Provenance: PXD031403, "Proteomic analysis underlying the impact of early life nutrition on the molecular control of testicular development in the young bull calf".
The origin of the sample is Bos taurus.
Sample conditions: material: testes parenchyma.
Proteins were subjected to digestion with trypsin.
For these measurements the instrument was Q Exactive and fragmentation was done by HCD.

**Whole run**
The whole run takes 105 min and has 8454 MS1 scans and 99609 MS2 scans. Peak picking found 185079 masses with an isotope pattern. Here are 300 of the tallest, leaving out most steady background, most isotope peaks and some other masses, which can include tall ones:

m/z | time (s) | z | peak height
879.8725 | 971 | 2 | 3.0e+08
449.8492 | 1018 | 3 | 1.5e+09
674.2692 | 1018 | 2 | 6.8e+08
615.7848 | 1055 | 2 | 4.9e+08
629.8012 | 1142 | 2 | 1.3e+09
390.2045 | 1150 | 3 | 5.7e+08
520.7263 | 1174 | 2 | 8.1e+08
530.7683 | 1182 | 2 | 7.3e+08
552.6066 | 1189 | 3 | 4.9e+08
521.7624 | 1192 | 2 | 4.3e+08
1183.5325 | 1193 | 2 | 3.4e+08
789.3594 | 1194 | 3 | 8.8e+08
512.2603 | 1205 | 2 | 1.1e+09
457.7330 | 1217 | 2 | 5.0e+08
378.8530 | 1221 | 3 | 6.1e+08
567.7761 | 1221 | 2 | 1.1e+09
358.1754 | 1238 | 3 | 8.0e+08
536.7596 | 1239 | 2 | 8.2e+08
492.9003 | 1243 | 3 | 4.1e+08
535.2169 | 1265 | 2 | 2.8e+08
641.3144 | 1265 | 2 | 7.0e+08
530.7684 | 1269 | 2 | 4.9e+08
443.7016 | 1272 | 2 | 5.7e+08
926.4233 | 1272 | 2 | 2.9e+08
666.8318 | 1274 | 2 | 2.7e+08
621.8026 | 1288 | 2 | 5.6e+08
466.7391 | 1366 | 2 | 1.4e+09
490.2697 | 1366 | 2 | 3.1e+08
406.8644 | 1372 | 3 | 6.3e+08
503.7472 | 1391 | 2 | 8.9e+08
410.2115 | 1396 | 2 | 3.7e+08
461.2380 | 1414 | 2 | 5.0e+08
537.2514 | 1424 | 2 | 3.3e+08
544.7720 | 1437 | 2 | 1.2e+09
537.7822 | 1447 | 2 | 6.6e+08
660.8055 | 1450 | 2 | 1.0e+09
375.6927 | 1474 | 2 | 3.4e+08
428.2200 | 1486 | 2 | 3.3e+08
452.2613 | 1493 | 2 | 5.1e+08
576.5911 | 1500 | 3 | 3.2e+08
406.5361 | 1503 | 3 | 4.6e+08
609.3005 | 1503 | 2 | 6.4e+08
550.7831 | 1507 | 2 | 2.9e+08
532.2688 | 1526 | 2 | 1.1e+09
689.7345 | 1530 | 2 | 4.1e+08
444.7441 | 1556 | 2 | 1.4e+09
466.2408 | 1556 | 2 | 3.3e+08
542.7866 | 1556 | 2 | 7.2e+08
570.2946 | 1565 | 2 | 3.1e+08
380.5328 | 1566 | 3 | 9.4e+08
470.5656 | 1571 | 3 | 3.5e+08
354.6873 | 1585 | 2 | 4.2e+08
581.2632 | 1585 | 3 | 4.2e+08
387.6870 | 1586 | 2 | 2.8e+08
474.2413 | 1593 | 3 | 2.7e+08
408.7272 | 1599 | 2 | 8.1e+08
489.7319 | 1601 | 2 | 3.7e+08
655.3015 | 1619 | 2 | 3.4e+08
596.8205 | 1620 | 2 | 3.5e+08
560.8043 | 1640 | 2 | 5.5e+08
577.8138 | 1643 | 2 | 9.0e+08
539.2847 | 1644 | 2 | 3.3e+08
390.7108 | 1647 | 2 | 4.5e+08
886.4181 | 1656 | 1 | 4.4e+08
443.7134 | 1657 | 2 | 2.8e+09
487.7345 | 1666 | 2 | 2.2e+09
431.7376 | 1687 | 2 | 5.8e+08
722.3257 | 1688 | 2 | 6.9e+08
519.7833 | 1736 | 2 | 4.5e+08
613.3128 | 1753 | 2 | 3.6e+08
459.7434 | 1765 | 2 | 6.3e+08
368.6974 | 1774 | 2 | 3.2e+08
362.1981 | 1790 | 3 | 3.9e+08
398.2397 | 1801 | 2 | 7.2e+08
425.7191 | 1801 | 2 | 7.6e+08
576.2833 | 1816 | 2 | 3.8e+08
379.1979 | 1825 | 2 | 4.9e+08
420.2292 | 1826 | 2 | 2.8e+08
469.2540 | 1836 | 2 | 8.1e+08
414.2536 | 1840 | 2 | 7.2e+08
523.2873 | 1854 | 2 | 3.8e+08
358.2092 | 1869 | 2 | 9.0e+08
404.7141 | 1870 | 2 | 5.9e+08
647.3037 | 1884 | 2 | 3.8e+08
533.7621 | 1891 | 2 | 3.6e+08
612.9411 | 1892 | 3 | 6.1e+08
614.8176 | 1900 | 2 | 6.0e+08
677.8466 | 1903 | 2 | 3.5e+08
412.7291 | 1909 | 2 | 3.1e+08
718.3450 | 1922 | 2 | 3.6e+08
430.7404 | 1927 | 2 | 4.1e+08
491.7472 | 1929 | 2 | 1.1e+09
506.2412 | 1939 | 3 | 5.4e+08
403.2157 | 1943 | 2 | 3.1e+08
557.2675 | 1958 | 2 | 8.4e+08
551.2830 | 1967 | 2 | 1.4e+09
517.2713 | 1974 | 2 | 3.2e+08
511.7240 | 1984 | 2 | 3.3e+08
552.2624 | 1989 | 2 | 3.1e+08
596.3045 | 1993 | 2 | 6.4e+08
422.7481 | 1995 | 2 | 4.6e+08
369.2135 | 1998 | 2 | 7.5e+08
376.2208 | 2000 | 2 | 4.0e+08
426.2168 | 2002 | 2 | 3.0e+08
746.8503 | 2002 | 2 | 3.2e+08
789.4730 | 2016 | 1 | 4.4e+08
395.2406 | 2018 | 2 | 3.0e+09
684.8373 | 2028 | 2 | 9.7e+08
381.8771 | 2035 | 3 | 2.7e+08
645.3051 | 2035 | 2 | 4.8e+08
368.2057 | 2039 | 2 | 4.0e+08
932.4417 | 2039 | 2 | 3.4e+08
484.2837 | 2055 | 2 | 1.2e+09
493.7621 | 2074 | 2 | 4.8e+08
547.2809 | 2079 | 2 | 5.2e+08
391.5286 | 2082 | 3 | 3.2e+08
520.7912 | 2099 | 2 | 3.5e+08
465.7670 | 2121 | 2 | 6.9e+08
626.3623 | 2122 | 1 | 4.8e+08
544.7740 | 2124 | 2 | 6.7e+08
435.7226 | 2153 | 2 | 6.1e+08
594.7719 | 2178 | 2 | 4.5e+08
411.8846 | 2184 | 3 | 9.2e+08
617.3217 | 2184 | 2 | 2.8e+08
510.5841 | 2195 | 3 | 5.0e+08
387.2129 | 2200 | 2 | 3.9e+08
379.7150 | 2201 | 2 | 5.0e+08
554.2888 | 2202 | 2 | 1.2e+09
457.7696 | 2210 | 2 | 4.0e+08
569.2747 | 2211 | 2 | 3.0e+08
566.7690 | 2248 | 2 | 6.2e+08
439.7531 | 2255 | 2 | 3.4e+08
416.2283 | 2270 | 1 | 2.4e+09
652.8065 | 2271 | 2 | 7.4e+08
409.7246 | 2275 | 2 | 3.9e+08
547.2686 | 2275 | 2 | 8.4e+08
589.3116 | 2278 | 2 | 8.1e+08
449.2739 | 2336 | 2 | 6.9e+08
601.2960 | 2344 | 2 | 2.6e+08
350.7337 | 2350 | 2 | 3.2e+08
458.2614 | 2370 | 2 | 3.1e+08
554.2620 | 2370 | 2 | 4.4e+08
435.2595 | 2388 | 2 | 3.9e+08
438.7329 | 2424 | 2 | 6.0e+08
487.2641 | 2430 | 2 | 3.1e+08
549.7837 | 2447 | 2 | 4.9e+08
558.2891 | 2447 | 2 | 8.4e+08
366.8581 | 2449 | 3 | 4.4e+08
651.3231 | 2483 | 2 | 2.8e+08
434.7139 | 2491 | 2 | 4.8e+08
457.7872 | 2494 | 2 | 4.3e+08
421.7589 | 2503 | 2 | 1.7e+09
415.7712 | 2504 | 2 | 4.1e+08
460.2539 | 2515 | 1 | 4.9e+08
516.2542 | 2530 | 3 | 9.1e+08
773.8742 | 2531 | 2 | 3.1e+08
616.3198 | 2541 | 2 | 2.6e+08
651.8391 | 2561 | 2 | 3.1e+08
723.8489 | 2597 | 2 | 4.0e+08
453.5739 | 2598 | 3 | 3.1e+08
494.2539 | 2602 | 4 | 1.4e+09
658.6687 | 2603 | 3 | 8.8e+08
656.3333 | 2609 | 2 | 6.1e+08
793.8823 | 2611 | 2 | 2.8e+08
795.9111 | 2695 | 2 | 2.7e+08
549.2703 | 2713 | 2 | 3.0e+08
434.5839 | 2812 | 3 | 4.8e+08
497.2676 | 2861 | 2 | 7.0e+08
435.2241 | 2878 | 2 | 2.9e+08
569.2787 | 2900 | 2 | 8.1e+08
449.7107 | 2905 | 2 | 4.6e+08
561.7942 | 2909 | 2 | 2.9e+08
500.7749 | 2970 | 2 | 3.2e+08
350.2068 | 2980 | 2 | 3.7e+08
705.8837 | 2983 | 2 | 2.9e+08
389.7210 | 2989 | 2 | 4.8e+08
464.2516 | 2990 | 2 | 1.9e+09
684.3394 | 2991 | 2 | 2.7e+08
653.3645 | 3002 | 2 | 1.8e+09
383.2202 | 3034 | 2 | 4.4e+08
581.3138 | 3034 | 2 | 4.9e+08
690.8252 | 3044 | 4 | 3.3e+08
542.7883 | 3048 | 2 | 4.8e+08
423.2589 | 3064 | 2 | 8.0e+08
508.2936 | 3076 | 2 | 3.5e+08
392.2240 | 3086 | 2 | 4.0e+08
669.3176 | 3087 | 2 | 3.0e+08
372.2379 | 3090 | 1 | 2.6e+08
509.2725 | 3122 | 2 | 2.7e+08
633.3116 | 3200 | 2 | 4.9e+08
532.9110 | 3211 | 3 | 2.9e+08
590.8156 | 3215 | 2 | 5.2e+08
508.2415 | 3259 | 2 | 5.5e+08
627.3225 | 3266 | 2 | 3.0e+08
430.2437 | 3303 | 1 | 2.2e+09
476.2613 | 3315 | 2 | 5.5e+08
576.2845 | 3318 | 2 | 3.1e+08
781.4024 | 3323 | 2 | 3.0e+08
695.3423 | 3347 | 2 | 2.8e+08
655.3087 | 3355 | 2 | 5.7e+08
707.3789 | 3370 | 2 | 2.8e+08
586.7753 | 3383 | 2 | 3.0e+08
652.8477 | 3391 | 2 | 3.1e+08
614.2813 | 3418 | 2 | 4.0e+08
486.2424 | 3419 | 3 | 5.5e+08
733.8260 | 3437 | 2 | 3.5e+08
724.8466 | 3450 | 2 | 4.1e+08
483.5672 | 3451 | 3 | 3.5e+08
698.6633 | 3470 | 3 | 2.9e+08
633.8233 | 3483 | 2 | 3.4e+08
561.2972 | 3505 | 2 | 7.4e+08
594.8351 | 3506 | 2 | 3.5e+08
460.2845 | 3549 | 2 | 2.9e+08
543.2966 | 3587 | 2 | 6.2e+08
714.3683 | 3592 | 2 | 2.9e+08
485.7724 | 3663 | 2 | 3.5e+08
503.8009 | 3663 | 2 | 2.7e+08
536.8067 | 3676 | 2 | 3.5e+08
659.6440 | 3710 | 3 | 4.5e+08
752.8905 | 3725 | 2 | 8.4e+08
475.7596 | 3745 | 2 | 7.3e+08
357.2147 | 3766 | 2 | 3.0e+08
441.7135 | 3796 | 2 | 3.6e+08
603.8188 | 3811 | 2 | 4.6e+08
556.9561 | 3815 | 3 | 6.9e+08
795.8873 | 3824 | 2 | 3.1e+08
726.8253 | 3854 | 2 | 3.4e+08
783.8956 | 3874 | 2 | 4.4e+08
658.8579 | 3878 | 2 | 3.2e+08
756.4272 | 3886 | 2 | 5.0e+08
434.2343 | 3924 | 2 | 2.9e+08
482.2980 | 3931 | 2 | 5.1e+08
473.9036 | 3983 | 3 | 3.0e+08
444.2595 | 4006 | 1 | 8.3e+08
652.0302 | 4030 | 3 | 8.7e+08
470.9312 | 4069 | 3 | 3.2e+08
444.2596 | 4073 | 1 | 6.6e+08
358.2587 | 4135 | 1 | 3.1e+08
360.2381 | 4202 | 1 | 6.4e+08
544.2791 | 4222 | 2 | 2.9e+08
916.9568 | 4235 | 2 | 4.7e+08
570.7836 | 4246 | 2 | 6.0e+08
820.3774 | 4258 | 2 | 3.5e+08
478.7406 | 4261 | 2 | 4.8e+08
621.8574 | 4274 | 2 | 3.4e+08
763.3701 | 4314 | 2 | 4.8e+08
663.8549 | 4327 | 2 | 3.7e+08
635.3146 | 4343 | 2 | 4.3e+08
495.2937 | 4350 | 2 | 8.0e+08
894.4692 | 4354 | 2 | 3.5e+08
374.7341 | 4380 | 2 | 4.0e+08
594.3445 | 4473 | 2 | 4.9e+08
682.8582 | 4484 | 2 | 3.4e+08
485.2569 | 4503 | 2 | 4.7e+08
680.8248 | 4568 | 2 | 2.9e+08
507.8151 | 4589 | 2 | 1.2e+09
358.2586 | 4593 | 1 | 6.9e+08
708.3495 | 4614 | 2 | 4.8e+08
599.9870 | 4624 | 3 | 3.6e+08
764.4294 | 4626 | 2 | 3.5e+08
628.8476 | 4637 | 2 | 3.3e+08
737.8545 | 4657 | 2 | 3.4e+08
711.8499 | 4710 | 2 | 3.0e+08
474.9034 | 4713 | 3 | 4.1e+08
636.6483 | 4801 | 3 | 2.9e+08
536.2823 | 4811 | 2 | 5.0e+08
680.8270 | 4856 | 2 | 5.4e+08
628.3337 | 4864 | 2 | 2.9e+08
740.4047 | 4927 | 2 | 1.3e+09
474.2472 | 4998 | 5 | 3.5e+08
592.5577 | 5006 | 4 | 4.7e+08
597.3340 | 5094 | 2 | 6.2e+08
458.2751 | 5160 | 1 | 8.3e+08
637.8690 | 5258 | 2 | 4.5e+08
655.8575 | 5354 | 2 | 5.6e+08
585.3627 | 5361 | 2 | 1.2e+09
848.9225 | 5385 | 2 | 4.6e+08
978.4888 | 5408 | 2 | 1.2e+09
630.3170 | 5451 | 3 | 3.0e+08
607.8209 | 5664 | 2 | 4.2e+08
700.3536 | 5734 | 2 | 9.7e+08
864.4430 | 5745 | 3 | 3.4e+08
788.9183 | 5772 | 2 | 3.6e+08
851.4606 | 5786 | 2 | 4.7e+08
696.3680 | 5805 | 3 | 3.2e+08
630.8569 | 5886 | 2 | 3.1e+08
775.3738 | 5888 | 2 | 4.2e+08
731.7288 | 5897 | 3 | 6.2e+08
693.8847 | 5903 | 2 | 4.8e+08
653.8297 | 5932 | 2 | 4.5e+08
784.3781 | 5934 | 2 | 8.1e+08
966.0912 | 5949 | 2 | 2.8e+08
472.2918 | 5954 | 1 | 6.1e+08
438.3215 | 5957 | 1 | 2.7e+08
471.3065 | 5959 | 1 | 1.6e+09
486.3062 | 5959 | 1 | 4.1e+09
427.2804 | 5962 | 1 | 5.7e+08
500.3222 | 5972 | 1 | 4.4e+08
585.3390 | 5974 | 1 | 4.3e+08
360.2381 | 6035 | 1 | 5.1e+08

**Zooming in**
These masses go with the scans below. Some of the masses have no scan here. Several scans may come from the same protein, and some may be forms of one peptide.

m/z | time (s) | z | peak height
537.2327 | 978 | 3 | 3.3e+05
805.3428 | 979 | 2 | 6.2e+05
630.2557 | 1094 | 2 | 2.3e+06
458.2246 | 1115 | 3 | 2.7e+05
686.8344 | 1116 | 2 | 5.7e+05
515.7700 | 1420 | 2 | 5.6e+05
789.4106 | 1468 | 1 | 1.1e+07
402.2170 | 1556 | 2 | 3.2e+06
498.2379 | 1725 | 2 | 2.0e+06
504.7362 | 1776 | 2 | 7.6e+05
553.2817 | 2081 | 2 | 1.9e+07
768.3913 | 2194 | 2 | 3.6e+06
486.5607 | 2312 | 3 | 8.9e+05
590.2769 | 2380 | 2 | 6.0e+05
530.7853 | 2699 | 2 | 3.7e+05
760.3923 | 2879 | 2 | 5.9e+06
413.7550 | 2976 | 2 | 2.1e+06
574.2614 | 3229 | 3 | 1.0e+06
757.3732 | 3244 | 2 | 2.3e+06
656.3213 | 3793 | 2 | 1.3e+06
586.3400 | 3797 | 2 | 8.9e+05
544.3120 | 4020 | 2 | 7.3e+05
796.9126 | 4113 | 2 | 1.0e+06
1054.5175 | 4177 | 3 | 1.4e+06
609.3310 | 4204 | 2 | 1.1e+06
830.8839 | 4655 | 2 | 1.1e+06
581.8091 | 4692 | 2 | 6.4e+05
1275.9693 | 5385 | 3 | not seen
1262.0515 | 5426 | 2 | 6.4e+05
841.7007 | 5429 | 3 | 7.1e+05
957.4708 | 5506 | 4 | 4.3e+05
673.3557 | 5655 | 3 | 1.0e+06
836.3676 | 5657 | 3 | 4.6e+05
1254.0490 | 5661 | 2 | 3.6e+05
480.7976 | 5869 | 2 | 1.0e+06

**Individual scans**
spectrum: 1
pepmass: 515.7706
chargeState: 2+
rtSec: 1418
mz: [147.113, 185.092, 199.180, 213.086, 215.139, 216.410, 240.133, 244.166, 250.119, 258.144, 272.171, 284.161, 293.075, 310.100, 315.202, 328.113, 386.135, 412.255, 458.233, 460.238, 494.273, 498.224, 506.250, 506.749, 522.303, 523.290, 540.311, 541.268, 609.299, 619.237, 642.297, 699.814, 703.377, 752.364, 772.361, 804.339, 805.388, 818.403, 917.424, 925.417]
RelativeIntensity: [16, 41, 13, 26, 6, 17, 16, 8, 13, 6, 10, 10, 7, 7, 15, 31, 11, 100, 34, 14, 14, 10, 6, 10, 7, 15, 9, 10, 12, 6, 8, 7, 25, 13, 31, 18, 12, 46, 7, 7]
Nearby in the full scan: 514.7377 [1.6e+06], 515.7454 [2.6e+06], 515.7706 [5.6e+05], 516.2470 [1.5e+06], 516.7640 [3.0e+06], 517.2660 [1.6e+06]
Putative peptide: ISGPQC(cam)LQK
Confidence: 55%
Other possibilities: something else 45%
Fragment annotation: 147.113 y1, 240.133 b3-H2O, 258.144 b3

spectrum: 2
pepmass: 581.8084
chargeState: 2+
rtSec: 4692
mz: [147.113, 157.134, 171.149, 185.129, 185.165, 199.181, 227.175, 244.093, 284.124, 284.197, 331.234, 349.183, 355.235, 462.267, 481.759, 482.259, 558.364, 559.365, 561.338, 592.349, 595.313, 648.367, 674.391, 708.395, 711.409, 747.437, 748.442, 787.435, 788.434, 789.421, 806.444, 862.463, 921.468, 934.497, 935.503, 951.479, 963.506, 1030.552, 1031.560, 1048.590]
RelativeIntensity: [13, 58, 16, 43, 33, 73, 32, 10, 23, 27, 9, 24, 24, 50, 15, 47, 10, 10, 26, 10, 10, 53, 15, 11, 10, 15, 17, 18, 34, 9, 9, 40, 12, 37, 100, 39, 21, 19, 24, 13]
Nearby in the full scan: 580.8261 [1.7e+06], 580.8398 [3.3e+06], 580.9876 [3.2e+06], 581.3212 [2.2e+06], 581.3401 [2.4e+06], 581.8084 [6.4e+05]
Putative peptide: GALDDVIAFGGK
Confidence: 90%
Other possibilities: none
Fragment annotation: 147.113 y1, 592.349 y6, 674.391 y7-NH3, 788.434 y8-H2O, 789.421 y8-NH3, 806.444 y8, 921.468 y9
Probable co-eluting peptide: AIVAIENPADVSVISSR [z=3] - 185.129 b2, 284.197 b3, 349.183 y3, 355.235 b4, 462.267 y4, 561.338 y5, 648.367 y6, 747.437 y7, 862.463 y8, 1030.552 y10

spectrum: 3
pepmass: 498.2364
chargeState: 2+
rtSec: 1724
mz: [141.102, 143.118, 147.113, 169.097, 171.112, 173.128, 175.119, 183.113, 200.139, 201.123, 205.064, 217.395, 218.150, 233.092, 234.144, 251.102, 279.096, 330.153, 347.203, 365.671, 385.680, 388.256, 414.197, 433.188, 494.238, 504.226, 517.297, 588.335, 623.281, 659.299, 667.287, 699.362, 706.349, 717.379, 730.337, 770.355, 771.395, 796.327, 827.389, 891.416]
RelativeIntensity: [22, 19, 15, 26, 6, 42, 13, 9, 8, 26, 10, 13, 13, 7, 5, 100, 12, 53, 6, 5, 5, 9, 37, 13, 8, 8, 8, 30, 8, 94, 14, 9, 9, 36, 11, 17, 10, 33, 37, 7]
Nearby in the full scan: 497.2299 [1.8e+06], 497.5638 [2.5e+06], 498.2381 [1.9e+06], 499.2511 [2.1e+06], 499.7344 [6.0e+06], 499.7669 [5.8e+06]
Putative peptide: DYEAEGIAK
Confidence: 99%
Other possibilities: none
Fragment annotation: 147.113 y1, 200.139 y2-H2O, 201.123 y2-NH3, 218.150 y2, 251.102 a2, 279.096 b2, 388.256 y4, 517.297 y5, 588.335 y6, 699.362 y7-H2O, 717.379 y7

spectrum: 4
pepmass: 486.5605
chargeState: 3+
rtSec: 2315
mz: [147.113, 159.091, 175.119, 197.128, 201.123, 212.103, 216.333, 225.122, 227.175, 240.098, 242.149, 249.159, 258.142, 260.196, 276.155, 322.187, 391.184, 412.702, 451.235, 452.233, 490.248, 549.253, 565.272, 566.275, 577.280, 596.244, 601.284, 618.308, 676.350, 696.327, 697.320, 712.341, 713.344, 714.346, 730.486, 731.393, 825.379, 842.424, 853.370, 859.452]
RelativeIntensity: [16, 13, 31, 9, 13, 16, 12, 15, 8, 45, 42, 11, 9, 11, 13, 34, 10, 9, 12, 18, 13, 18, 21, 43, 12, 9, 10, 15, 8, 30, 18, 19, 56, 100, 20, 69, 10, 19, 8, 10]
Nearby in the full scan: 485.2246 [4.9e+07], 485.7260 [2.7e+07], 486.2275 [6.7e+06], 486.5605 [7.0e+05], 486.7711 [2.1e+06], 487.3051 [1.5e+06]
Putative peptide: HSAEGNWVEEATK
Confidence: 90%
Other possibilities: none
Fragment annotation: 147.113 y1, 159.091 imm W, 577.280 y5, 596.244 b6, 676.350 y6

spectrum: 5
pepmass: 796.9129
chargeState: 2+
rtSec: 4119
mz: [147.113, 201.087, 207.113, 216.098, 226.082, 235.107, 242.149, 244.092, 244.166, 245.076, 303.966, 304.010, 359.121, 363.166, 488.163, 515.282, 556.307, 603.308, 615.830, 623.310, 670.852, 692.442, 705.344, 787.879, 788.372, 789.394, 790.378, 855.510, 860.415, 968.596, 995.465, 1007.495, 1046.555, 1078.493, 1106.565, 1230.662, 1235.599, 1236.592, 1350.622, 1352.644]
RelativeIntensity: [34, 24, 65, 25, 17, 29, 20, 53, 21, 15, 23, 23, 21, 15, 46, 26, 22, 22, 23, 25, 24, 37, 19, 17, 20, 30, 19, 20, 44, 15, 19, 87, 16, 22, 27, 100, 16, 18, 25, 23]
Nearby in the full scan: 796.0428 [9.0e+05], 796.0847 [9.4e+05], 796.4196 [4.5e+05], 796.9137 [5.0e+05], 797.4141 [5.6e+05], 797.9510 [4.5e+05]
Putative peptide: SFQPSGESVTLELAK
Confidence: 90%
Other possibilities: none
Fragment annotation: 147.113 y1, 207.113 a2, 235.107 b2, 363.166 b3, 515.282 y10-NH3^2+, 615.830 y12^2+, 670.852 y13-H2O^2+, 1046.555 y10, 1230.662 y12
Probable co-eluting peptide: NEDEVFAWNNEVK [z=2] - 244.092 b2, 359.121 b3, 488.163 b4, 603.308 y5, 1007.495 y8, 1106.565 y9, 1235.599 y10, 1350.622 y11

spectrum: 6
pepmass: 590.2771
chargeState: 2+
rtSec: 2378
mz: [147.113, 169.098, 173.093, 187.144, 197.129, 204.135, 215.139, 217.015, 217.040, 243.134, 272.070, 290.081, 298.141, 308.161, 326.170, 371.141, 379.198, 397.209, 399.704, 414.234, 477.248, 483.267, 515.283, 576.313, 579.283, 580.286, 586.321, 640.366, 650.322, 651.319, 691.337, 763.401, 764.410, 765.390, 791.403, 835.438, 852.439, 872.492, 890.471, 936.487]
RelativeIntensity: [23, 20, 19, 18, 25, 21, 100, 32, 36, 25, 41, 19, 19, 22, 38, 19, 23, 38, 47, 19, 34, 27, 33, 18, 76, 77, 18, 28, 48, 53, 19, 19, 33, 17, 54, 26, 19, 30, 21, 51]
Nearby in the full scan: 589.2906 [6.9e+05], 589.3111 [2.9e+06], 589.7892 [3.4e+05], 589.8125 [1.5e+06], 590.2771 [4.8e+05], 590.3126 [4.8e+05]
Putative peptide: EC(cam)VSQVSWGK
Confidence: 99%
Other possibilities: none
Fragment annotation: 147.113 y1, 204.135 y2, 272.070 b2-H2O, 290.081 b2, 371.141 b3-H2O, 477.248 y4, 576.313 y5, 791.403 y7, 890.471 y8

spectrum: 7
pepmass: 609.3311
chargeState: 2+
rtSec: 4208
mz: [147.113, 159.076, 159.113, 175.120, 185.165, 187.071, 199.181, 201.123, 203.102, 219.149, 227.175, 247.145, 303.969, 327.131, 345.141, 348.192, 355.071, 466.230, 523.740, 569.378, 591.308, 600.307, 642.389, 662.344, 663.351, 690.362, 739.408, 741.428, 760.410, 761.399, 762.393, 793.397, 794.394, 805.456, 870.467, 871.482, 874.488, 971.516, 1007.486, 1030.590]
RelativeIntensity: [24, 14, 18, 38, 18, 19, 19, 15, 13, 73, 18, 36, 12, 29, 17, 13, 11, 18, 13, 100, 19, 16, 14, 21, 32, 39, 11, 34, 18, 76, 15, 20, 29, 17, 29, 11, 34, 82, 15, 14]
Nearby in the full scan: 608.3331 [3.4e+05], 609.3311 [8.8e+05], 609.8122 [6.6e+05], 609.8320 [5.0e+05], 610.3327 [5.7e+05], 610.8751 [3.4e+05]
Putative peptide: VFTEGDPLALR
Confidence: 99%
Other possibilities: none
Fragment annotation: 175.120 y1, 219.149 a2, 247.145 b2, 348.192 b3, 569.378 y5, 741.428 y7, 870.467 y8, 971.516 y9

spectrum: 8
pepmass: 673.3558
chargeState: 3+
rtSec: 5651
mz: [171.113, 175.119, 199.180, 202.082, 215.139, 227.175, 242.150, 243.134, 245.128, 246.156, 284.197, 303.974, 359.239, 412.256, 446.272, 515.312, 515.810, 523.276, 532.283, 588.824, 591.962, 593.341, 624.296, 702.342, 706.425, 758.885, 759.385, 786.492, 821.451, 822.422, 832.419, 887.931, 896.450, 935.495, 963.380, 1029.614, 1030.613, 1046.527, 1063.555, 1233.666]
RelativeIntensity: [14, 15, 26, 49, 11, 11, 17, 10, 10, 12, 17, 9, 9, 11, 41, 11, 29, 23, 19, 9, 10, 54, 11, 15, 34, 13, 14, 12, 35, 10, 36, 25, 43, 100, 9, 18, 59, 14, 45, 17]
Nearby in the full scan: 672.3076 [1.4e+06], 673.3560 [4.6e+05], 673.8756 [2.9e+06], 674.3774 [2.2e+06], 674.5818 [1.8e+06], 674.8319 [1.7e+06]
Putative peptide: LIQFLEEEGRTLEDVAR
Confidence: 90%
Other possibilities: none
Fragment annotation: 175.119 y1, 199.180 a2, 227.175 b2, 246.156 y2, 702.342 y12^2+, 758.885 y13^2+, 759.385 y13^2+ isotope, 832.419 y14^2+, 887.931 y15-NH3^2+, 896.450 y15^2+
Probable co-eluting peptide: LGLQNDLFSLAR [z=2] - 171.113 b2, 284.197 b3, 359.239 y3, 412.256 b4, 446.272 y4, 593.341 y5, 706.425 y6, 821.451 y7, 935.495 y8, 1063.555 y9, 1233.666 y11

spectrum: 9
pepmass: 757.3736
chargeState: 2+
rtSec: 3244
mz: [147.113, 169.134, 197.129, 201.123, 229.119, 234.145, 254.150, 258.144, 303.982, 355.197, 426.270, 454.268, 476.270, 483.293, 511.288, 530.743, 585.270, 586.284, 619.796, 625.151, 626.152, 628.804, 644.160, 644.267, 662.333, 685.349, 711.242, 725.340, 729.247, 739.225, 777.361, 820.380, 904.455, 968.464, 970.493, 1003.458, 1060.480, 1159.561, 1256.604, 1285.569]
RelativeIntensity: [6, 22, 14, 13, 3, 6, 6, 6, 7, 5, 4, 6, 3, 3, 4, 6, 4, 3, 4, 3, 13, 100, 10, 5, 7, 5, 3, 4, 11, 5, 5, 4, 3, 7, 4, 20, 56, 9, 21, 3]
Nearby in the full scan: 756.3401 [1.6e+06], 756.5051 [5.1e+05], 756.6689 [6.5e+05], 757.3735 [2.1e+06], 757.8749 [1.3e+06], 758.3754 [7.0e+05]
Putative peptide: not identified

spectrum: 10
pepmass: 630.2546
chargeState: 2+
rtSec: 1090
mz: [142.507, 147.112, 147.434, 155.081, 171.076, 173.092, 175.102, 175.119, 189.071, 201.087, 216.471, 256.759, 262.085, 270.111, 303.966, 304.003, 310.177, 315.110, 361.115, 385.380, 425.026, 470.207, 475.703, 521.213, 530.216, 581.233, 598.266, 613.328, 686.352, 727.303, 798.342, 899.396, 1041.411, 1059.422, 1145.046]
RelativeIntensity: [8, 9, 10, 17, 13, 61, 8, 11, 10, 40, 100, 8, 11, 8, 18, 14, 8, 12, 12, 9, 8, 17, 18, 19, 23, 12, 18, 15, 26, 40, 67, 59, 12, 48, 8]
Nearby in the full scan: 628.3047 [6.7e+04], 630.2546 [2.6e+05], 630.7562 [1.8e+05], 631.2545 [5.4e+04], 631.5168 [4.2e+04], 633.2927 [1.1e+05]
Putative peptide: AEC(cam)TAEQC(cam)YK
Confidence: 99%
Other possibilities: none
Fragment annotation: 147.112 y1, 173.092 a2, 201.087 b2, 262.085 int(C(cam)T), 310.177 y2, 361.115 b3, 470.207 y3, 521.213 y8-H2O^2+, 530.216 y8^2+, 581.233 y4-NH3, 598.266 y4, 727.303 y5, 798.342 y6, 899.396 y7, 1041.411 y8-H2O, 1059.422 y8

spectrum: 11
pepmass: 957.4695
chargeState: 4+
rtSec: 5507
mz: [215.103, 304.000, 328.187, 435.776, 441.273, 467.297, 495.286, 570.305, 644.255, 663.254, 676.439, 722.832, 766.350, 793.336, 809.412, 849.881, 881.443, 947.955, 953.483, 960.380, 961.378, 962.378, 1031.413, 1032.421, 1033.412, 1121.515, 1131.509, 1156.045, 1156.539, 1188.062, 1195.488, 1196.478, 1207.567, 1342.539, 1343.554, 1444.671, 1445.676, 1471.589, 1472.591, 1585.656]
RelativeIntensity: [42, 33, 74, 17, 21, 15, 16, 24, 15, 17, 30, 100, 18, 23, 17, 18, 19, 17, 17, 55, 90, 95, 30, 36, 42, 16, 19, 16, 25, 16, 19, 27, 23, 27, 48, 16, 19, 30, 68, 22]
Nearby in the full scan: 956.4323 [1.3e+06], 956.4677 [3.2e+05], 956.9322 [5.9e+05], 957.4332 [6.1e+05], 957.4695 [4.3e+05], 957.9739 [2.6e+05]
Putative peptide: APAPLLLPPPPPPPEPQSSEDPASPPEPQ(deam)DLSSSVC(cam)K
Confidence: 45%
Other possibilities: something else 55%
Fragment annotation: 676.439 b7, 722.832 y13^2+, 766.350 y14^2+, 1121.515 y10, 1444.671 y13, 1445.676 y13 isotope

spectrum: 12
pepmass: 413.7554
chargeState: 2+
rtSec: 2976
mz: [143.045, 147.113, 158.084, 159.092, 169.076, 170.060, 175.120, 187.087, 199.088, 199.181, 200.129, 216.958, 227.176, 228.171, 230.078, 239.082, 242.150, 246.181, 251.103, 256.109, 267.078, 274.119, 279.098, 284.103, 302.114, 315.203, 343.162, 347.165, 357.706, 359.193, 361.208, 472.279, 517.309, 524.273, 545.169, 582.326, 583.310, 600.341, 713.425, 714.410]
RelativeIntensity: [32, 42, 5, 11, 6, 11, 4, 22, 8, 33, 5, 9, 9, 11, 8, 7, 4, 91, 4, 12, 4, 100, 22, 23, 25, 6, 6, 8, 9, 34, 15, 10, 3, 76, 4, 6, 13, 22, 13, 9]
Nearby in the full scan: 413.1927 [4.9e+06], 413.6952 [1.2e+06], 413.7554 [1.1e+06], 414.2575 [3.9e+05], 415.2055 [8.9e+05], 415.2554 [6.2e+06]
Putative peptide: LLQLPDK
Confidence: 99%
Other possibilities: none
Fragment annotation: 147.113 y1, 199.181 a2, 227.176 b2, 359.193 y3, 472.279 y4, 582.326 y5-H2O, 583.310 y5-NH3, 600.341 y5, 713.425 y6

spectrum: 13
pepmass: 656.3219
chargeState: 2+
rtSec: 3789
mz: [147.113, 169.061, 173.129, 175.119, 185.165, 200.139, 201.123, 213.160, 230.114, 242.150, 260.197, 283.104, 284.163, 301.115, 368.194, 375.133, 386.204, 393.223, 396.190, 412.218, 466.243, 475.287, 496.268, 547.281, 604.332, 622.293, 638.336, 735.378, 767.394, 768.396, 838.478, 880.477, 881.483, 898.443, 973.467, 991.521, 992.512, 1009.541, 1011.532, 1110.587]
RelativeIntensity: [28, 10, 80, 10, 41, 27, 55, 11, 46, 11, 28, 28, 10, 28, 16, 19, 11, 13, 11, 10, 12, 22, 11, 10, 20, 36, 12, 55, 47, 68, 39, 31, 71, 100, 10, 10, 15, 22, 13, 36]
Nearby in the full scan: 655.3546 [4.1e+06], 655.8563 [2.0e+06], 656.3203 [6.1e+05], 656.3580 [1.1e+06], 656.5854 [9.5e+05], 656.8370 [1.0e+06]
Putative peptide: EGNIYINDFAR
Confidence: 99%
Other possibilities: none
Fragment annotation: 169.061 b2-H2O, 175.119 y1, 283.104 b3-H2O, 301.115 b3, 368.194 y6^2+, 393.223 y3, 396.190 b4-H2O, 622.293 y5, 735.378 y6, 898.443 y7, 1011.532 y8

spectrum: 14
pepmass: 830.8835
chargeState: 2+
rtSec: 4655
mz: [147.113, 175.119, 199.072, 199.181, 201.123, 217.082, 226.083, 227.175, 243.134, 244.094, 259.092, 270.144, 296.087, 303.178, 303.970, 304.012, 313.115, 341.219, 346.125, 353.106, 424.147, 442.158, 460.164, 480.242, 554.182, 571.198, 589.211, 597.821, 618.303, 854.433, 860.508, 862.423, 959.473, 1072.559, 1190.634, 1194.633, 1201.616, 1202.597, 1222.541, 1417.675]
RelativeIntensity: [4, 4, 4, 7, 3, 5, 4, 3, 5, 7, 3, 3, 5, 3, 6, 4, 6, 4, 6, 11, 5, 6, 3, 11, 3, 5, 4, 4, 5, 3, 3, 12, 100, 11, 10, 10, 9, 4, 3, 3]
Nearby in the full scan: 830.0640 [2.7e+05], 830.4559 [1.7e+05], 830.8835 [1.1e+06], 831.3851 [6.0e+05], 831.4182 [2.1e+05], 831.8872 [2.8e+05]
Putative peptide: ENSEELPPFWEQR
Confidence: 99%
Other possibilities: none
Fragment annotation: 175.119 y1, 199.072 int(SE-H2O), 217.082 int(SE), 226.083 b2-H2O, 243.134 int(EL), 244.094 b2, 259.092 int(EE), 303.178 y2, 313.115 b3-H2O, 346.125 int(SEE), 442.158 b4-H2O, 460.164 b4, 480.242 y7^2+, 571.198 b5-H2O, 589.211 b5, 618.303 y4, 862.423 y6, 959.473 y7, 1072.559 y8, 1417.675 y11

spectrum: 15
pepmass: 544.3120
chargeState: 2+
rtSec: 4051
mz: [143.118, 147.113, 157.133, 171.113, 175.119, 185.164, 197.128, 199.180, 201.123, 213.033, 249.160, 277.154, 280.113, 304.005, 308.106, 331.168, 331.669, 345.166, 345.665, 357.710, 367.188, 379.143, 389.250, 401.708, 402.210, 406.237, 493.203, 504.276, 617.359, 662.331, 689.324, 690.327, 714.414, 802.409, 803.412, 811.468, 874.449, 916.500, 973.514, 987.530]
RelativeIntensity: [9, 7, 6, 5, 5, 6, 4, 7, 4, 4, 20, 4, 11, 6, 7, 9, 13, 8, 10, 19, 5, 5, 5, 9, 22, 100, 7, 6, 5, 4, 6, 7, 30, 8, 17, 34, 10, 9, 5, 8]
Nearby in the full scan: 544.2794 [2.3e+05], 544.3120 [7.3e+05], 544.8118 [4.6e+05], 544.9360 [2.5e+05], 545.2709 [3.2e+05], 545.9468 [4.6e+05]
Putative peptide: LYPPLDTIR
Confidence: 99%
Other possibilities: none
Fragment annotation: 175.119 y1, 249.160 a2, 277.154 b2, 357.710 y6^2+, 389.250 y3, 406.237 y7^2+, 504.276 y4, 617.359 y5, 714.414 y6, 811.468 y7

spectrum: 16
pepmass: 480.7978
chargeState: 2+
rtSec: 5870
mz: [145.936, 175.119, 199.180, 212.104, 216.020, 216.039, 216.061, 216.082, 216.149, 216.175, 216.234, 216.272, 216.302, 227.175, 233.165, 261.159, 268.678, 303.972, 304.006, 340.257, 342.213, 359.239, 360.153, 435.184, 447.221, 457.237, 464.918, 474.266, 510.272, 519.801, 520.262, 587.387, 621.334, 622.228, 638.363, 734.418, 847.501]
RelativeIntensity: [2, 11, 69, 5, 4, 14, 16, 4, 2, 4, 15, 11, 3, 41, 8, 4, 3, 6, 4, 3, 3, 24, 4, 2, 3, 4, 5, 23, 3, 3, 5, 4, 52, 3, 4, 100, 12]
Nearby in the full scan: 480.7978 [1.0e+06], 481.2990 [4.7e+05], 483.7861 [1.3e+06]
Putative peptide: LLLFDALR
Confidence: 99%
Other possibilities: none
Fragment annotation: 175.119 y1, 199.180 a2, 227.175 b2, 233.165 int(LF-CO), 261.159 int(LF), 340.257 b3, 342.213 y3-NH3, 359.239 y3, 447.221 int(LFDA), 457.237 y4-NH3, 474.266 y4, 621.334 y5, 734.418 y6, 847.501 y7

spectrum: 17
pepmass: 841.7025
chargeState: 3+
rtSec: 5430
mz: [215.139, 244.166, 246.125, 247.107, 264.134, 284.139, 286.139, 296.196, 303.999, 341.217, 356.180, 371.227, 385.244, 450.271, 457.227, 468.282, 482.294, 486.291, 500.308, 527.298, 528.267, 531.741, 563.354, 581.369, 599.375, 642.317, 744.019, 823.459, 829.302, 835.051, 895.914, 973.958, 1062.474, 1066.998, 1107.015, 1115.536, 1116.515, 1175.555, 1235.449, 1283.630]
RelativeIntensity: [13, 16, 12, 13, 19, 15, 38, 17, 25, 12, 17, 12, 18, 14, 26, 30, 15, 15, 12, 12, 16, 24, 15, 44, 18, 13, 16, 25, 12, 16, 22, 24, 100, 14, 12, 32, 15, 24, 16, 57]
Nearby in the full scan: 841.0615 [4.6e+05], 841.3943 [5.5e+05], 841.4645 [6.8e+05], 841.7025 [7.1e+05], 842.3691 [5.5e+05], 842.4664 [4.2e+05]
Putative peptide: SQM(ox)YSTDYDQILPDC(cam)YPWPK
Confidence: 90%
Other possibilities: none
Fragment annotation: 244.166 y2, 527.298 y4, 531.741 y8^2+, 829.302 b7, 1062.474 y8, 1175.555 y9, 1235.449 b10

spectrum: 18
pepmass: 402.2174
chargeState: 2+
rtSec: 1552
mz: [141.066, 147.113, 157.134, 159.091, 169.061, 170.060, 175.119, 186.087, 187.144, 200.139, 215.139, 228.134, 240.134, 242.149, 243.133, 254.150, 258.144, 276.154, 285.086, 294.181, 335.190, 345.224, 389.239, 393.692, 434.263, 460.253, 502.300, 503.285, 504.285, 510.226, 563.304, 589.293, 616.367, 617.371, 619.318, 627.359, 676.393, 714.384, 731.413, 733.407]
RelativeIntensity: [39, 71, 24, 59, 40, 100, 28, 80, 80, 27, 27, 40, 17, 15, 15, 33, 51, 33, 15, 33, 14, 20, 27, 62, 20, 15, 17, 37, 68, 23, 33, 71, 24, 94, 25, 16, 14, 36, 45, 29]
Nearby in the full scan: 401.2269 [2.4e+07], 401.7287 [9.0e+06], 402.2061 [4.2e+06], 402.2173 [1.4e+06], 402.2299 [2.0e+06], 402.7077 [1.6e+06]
Putative peptide: TLEDVAR
Confidence: 99%
Other possibilities: none
Fragment annotation: 175.119 y1, 187.144 a2, 215.139 b2, 345.224 y3, 460.253 y4, 589.293 y5

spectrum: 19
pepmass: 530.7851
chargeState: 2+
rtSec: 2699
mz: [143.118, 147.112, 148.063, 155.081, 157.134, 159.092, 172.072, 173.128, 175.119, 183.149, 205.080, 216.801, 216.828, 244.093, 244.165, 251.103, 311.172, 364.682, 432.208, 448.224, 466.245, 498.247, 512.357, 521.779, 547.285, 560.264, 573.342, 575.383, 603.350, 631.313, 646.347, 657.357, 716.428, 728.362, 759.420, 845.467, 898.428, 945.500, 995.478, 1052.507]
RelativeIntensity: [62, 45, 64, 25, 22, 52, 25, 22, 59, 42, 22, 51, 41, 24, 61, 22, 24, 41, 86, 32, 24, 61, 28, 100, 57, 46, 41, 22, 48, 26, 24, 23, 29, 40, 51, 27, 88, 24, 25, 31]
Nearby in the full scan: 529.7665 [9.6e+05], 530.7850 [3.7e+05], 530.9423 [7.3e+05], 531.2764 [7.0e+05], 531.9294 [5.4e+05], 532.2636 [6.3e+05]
Putative peptide: QSELSIVER
Confidence: 99%
Other possibilities: none
Fragment annotation: 175.119 y1, 521.779 p-H2O^2+, 603.350 y5, 716.428 y6, 845.467 y7

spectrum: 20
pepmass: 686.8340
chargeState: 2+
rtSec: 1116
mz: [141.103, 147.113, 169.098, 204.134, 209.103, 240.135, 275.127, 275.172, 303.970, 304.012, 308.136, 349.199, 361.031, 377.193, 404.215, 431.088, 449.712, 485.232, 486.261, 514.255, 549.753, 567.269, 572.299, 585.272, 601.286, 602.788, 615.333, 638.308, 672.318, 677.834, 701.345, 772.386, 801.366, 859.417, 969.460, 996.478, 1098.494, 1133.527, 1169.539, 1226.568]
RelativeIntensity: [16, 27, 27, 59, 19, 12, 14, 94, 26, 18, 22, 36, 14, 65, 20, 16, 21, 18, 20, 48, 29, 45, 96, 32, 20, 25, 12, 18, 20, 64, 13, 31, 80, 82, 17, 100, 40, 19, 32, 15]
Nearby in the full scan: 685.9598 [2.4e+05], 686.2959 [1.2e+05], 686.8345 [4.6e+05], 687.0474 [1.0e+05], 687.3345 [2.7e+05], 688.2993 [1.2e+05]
Putative peptide: PAAHHSAEPAEAGK
Confidence: 99%
Other possibilities: none
Fragment annotation: 141.103 a2, 147.113 y1, 169.098 b2, 204.134 y2, 209.103 int(AH), 240.135 b3, 275.127 int(HH), 275.172 y3, 349.199 a4, 377.193 b4, 404.215 y4, 449.712 b9^2+, 485.232 b10^2+, 486.261 a5, 514.255 b5, 549.753 b11^2+, 567.269 y11^2+, 572.299 y6, 585.272 b12^2+, 601.286 b6, 602.788 y12^2+, 638.308 y13^2+, 672.318 b7, 677.834 p-H2O^2+, 701.345 y7, 772.386 y8, 801.366 b8, 859.417 y9, 969.460 b10, 996.478 y10, 1098.494 b11, 1133.527 y11, 1169.539 b12, 1226.568 b13

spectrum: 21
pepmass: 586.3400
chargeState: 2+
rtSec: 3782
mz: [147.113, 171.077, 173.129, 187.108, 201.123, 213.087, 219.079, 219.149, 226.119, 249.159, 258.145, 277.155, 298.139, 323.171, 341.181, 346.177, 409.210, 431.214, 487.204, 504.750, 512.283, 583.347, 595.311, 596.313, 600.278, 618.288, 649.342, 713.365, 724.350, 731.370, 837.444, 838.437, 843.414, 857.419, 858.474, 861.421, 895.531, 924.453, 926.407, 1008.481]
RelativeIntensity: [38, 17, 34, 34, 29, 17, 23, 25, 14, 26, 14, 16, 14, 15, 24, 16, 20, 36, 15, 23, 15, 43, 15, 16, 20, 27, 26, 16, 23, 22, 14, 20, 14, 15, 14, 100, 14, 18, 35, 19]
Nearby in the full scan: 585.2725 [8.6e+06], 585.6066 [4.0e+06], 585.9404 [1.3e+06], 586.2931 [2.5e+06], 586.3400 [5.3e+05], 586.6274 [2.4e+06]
Putative peptide: LYAQIPPIEK
Confidence: 90%
Other possibilities: none
Fragment annotation: 147.113 y1, 249.159 a2, 258.145 y2-H2O, 277.155 b2, 583.347 y5, 895.531 y8

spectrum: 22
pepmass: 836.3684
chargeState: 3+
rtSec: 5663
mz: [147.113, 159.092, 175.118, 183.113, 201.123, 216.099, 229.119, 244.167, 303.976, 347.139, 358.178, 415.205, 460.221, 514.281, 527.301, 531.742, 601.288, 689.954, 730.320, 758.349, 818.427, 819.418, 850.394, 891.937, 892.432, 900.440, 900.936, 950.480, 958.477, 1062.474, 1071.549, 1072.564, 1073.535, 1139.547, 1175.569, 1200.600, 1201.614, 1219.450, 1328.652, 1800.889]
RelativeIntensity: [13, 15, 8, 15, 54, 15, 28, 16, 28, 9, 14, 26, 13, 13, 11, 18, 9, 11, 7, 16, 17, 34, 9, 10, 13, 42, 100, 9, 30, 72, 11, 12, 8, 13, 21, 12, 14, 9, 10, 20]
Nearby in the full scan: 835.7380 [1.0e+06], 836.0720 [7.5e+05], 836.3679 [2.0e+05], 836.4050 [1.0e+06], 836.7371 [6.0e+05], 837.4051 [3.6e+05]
Relative to scan 17, the neutral mass is about 16.00 Da lighter. Shared peaks include scan 17's y2, y4, y8, y8^2+ and y9. Moved by the same mass: that scan's b10 to 1219.450.
Putative peptide: SQMYSTDYDQILPDC(cam)YPWPK
Confidence: 90%
Other possibilities: none
Fragment annotation: 147.113 y1, 159.092 imm W, 216.099 b2, 244.167 y2, 347.139 b3, 527.301 y4, 531.742 y8^2+, 850.394 y6, 1062.474 y8, 1175.569 y9, 1219.450 b10

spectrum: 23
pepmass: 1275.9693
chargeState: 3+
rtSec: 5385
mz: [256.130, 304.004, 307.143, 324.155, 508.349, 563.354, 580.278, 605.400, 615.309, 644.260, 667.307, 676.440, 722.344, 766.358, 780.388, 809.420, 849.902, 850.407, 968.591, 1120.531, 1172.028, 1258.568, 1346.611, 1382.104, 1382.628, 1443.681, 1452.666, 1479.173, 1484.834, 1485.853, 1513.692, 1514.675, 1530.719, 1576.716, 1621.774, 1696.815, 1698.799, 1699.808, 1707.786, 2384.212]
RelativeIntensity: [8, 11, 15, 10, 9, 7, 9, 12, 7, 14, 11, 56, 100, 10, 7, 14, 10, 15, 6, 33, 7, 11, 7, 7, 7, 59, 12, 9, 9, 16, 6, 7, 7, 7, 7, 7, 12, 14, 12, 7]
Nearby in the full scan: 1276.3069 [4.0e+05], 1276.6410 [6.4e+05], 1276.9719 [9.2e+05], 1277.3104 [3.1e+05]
Putative peptide: APAPLLLPPPPPPPEPQSSEDPASPPEPQDLSSSVC(cam)K
Confidence: 90%
Other possibilities: none
Fragment annotation: 256.130 int(PAS), 307.143 y2, 324.155 int(PPE), 563.354 b6, 580.278 y5, 605.400 int(PAPLLL), 615.309 int(PPPPPE), 667.307 y6, 676.440 b7, 722.344 y13^2+, 780.388 y7, 849.902 y16^2+, 850.407 y16^2+ isotope, 1120.531 y10, 1346.611 y12, 1443.681 y13, 1484.834 b15, 1513.692 y14-NH3, 1530.719 y14, 1698.799 y16, 1699.808 y16 isotope

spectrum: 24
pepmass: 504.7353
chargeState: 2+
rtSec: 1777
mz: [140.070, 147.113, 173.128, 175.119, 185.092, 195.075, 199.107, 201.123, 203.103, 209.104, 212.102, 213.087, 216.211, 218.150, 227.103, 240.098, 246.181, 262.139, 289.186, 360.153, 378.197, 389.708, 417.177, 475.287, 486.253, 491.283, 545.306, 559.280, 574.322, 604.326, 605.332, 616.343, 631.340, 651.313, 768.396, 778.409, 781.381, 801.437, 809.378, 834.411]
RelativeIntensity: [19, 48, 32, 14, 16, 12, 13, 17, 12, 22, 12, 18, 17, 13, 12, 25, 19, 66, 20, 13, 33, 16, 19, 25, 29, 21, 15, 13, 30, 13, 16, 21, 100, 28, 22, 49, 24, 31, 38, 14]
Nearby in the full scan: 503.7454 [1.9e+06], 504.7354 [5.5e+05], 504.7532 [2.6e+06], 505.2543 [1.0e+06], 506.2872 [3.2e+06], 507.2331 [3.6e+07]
Putative peptide: EDLC(cam)ISSGK
Confidence: 85%
Other possibilities: something else 15%
Fragment annotation: 147.113 y1, 378.197 y4, 491.283 y5, 651.313 y6

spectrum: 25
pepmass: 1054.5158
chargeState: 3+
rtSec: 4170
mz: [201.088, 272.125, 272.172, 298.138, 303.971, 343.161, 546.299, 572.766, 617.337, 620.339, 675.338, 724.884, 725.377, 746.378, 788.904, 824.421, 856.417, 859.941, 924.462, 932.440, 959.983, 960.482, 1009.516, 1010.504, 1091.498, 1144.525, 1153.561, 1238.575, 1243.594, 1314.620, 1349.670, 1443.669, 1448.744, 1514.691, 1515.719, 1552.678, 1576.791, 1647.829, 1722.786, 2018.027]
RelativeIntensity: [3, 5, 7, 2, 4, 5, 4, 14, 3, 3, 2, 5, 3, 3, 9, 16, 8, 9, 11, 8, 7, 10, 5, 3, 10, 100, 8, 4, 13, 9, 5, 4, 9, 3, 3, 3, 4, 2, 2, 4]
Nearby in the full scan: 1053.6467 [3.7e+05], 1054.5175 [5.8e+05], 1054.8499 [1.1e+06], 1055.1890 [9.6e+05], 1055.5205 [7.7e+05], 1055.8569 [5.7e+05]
Putative peptide: AEAAEDLRPEAPVVQAAEAVPDGEEAGSVQR
Confidence: 99%
Other possibilities: none
Fragment annotation: 201.088 b2, 272.125 b3, 298.138 int(PEA), 343.161 b4, 546.299 y5, 572.766 y11^2+, 617.337 y6, 675.338 b13^2+, 746.378 y7, 788.904 b15^2+, 824.421 b16^2+, 856.417 b8, 859.941 b17^2+, 924.462 b18^2+, 932.440 y9, 959.983 b19^2+, 960.482 b19^2+ isotope, 1009.516 b20^2+, 1144.525 y11, 1153.561 b11, 1243.594 y12, 1314.620 y13, 1349.670 b13, 1443.669 y14, 1448.744 b14, 1514.691 y15, 1576.791 b15, 1647.829 b16, 2018.027 b20

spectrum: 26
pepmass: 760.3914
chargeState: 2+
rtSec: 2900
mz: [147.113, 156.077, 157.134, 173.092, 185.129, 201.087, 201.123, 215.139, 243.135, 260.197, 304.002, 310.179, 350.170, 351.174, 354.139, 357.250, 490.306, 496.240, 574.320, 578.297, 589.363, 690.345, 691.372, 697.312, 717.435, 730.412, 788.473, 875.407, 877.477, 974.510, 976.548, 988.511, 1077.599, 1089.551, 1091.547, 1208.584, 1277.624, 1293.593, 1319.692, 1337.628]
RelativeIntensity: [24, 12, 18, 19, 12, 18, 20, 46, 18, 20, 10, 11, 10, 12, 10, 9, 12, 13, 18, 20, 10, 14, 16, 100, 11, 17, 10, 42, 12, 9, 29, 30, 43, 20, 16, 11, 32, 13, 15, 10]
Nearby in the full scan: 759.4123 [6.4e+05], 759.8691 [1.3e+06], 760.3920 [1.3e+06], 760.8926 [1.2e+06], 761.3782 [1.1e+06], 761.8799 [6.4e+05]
Putative peptide: AEGGGATTSAQVMVIK
Confidence: 99%
Other possibilities: none
Fragment annotation: 147.113 y1, 173.092 a2, 201.087 b2, 260.197 y2, 354.139 b5-H2O, 490.306 y4, 717.435 y6, 788.473 y7, 976.548 y9, 1077.599 y10, 1319.692 y14

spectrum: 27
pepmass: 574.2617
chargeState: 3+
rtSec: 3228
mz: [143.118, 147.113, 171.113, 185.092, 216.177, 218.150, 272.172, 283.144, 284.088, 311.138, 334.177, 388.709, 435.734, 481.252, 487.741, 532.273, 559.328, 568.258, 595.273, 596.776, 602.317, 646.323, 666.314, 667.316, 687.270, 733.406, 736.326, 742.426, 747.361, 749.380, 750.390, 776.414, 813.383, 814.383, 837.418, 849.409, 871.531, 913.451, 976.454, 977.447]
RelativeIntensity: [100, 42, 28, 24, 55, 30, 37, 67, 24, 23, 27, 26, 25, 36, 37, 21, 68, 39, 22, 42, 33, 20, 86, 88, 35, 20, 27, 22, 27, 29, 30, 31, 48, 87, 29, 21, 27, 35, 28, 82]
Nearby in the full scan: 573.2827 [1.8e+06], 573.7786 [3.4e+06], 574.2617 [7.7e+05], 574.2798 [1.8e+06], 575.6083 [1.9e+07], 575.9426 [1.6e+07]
Putative peptide: QGDEVSMHYDPMIAK
Confidence: 99%
Other possibilities: none
Fragment annotation: 147.113 y1, 218.150 y2, 284.088 b3-NH3, 487.741 y8^2+, 559.328 y5, 568.258 p-H2O^3+, 596.776 y10^2+, 837.418 y7

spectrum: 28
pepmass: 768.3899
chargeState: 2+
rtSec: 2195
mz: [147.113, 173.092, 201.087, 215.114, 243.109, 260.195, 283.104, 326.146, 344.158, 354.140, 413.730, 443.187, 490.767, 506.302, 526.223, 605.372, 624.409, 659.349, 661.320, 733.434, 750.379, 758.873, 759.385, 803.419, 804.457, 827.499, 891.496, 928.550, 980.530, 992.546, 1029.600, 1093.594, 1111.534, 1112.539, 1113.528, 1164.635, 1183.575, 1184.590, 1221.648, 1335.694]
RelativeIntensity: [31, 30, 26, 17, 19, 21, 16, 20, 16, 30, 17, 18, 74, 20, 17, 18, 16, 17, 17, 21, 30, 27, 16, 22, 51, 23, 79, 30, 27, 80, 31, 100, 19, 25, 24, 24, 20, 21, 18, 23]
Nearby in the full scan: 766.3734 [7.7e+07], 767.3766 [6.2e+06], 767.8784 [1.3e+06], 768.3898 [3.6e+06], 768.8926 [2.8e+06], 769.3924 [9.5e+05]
Compared with scan 26, this peptide measures about 16.00 Da heavier. Recurring here: that scan's b2, y1 and y2. Moved by the same mass: scan 26's y4 to 506.302, y6 to 733.434, y7 to 804.457, y9 to 992.546, y10 to 1093.594.
Putative peptide: AEGGGATTSAQVM(ox)VIK
Confidence: 99%
Other possibilities: none
Fragment annotation: 147.113 y1, 173.092 a2, 201.087 b2, 243.109 int(GGGA), 260.195 y2, 354.140 b5-H2O, 443.187 b6, 506.302 y4, 526.223 b7-H2O, 605.372 y5, 659.349 y14-H2O^2+, 733.434 y6, 759.385 p-H2O^2+, 804.457 y7, 827.499 y8-CH4SO, 891.496 y8, 928.550 y9-CH4SO, 992.546 y9, 1029.600 y10-CH4SO, 1093.594 y10, 1164.635 y11, 1221.648 y12, 1335.694 y14

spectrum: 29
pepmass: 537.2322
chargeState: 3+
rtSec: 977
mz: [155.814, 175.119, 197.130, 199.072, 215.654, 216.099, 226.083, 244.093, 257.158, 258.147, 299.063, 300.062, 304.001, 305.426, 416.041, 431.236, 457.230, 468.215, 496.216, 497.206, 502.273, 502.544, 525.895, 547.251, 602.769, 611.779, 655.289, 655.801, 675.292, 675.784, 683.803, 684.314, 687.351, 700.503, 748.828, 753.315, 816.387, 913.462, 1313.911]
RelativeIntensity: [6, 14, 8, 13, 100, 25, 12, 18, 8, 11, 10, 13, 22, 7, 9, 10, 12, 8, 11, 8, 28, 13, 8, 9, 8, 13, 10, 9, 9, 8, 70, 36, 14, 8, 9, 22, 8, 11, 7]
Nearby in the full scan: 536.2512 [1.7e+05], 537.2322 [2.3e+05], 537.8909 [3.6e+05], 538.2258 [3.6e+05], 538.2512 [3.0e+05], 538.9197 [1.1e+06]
Putative peptide: NEGSESAPEGQAQQR and a sodium ion in place of a proton (+21.982 Da), position not fixed by the fragments
Confidence: 90%
Other possibilities: none
Fragment annotation: 175.119 y1, 216.099 a2, 226.083 b2-H2O, 244.093 b2, 431.236 y3, 457.230 y8^2+, 502.273 y4, 602.769 y11-H2O^2+, 611.779 y11^2+, 655.289 y12^2+, 675.292 y13-NH3^2+, 683.803 y13^2+, 687.351 y6, 816.387 y7, 913.462 y8

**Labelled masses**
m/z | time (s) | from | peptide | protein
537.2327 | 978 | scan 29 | NEGSESAPEGQAQQR and a sodium ion in place of a proton (+21.982 Da), position not fixed by the fragments | YBX1
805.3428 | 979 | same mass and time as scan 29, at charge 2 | NEGSESAPEGQAQQR plus a sodium ion in place of a proton (+21.982 Da), site not determined | YBX1
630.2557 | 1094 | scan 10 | AEC(cam)TAEQC(cam)YK | ME1
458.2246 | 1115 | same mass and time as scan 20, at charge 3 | PAAHHSAEPAEAGK | MECP2
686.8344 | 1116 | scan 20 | PAAHHSAEPAEAGK | MECP2
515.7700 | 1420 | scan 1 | ISGPQC(cam)LQK (uncertain) | STAB1, if the peptide is right
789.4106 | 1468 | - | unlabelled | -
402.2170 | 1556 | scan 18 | TLEDVAR | CCDC8
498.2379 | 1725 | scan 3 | DYEAEGIAK | MCCC2
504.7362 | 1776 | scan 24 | EDLC(cam)ISSGK | EXOSC8
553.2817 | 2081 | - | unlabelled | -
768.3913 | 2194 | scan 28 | AEGGGATTSAQVM(ox)VIK | MECP2
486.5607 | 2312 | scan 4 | HSAEGNWVEEATK | DNAL1
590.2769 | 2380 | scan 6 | EC(cam)VSQVSWGK | CCDC8
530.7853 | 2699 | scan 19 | QSELSIVER | CCDC22
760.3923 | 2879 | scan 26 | AEGGGATTSAQVMVIK | MECP2
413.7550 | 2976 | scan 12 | LLQLPDK | MED15
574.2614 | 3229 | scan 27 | QGDEVSMHYDPMIAK | MCCC1
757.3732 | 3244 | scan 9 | unlabelled | -
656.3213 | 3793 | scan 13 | EGNIYINDFAR | STAB1
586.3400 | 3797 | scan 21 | LYAQIPPIEK | DNAL1
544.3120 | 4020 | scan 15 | LYPPLDTIR | ME1
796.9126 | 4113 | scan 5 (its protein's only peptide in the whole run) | SFQPSGESVTLELAK | GORAB (rests on one peptide)
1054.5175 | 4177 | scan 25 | AEAAEDLRPEAPVVQAAEAVPDGEEAGSVQR | CCDC8
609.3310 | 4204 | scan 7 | VFTEGDPLALR | FCGR1A
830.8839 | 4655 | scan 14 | ENSEELPPFWEQR | HLTF
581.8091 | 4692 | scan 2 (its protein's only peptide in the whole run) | GALDDVIAFGGK | PEAK1 (rests on one peptide)
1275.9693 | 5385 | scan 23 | APAPLLLPPPPPPPEPQSSEDPASPPEPQDLSSSVC(cam)K | MECP2
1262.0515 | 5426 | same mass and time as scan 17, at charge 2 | SQM(ox)YSTDYDQILPDC(cam)YPWPK | ME1
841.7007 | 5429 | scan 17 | SQM(ox)YSTDYDQILPDC(cam)YPWPK | ME1
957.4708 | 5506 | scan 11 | APAPLLLPPPPPPPEPQSSEDPASPPEPQ(deam)DLSSSVC(cam)K (only a guess) | MECP2, if the peptide is right
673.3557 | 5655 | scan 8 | LIQFLEEEGRTLEDVAR | CCDC8
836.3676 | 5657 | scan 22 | SQMYSTDYDQILPDC(cam)YPWPK | ME1
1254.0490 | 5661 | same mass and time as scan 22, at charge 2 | SQMYSTDYDQILPDC(cam)YPWPK | ME1
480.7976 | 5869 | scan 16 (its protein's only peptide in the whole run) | LLLFDALR | MOCS3 (rests on one peptide)

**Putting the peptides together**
- Scans 4 and 21: 2 peptides of Dynein axonemal light chain 1 (DNAL1, Q2KID4). These scans cover residues 30-39 and 156-168 of its 190 residues.
- Scans 6, 8, 18 and 25: 4 peptides of Coiled-coil domain containing 8 (CCDC8, Q5BIM6). These scans cover residues 41-57, 199-208 and 387-417 of its 518 residues.
- Scans 10, 15, 17 and 22: 3 peptides of Malic enzyme (ME1, B8Y898). These scans cover residues 413-422, 499-507 and 542-561 of its 571 residues.
- Scans 20, 23, 26 and 28: 3 peptides of Methyl-CpG-binding protein 2 (MECP2, A0AAA9RUJ0). These scans cover residues 60-73, 246-261 and 390-426 of its 498 residues. Scan 11 may belong here too.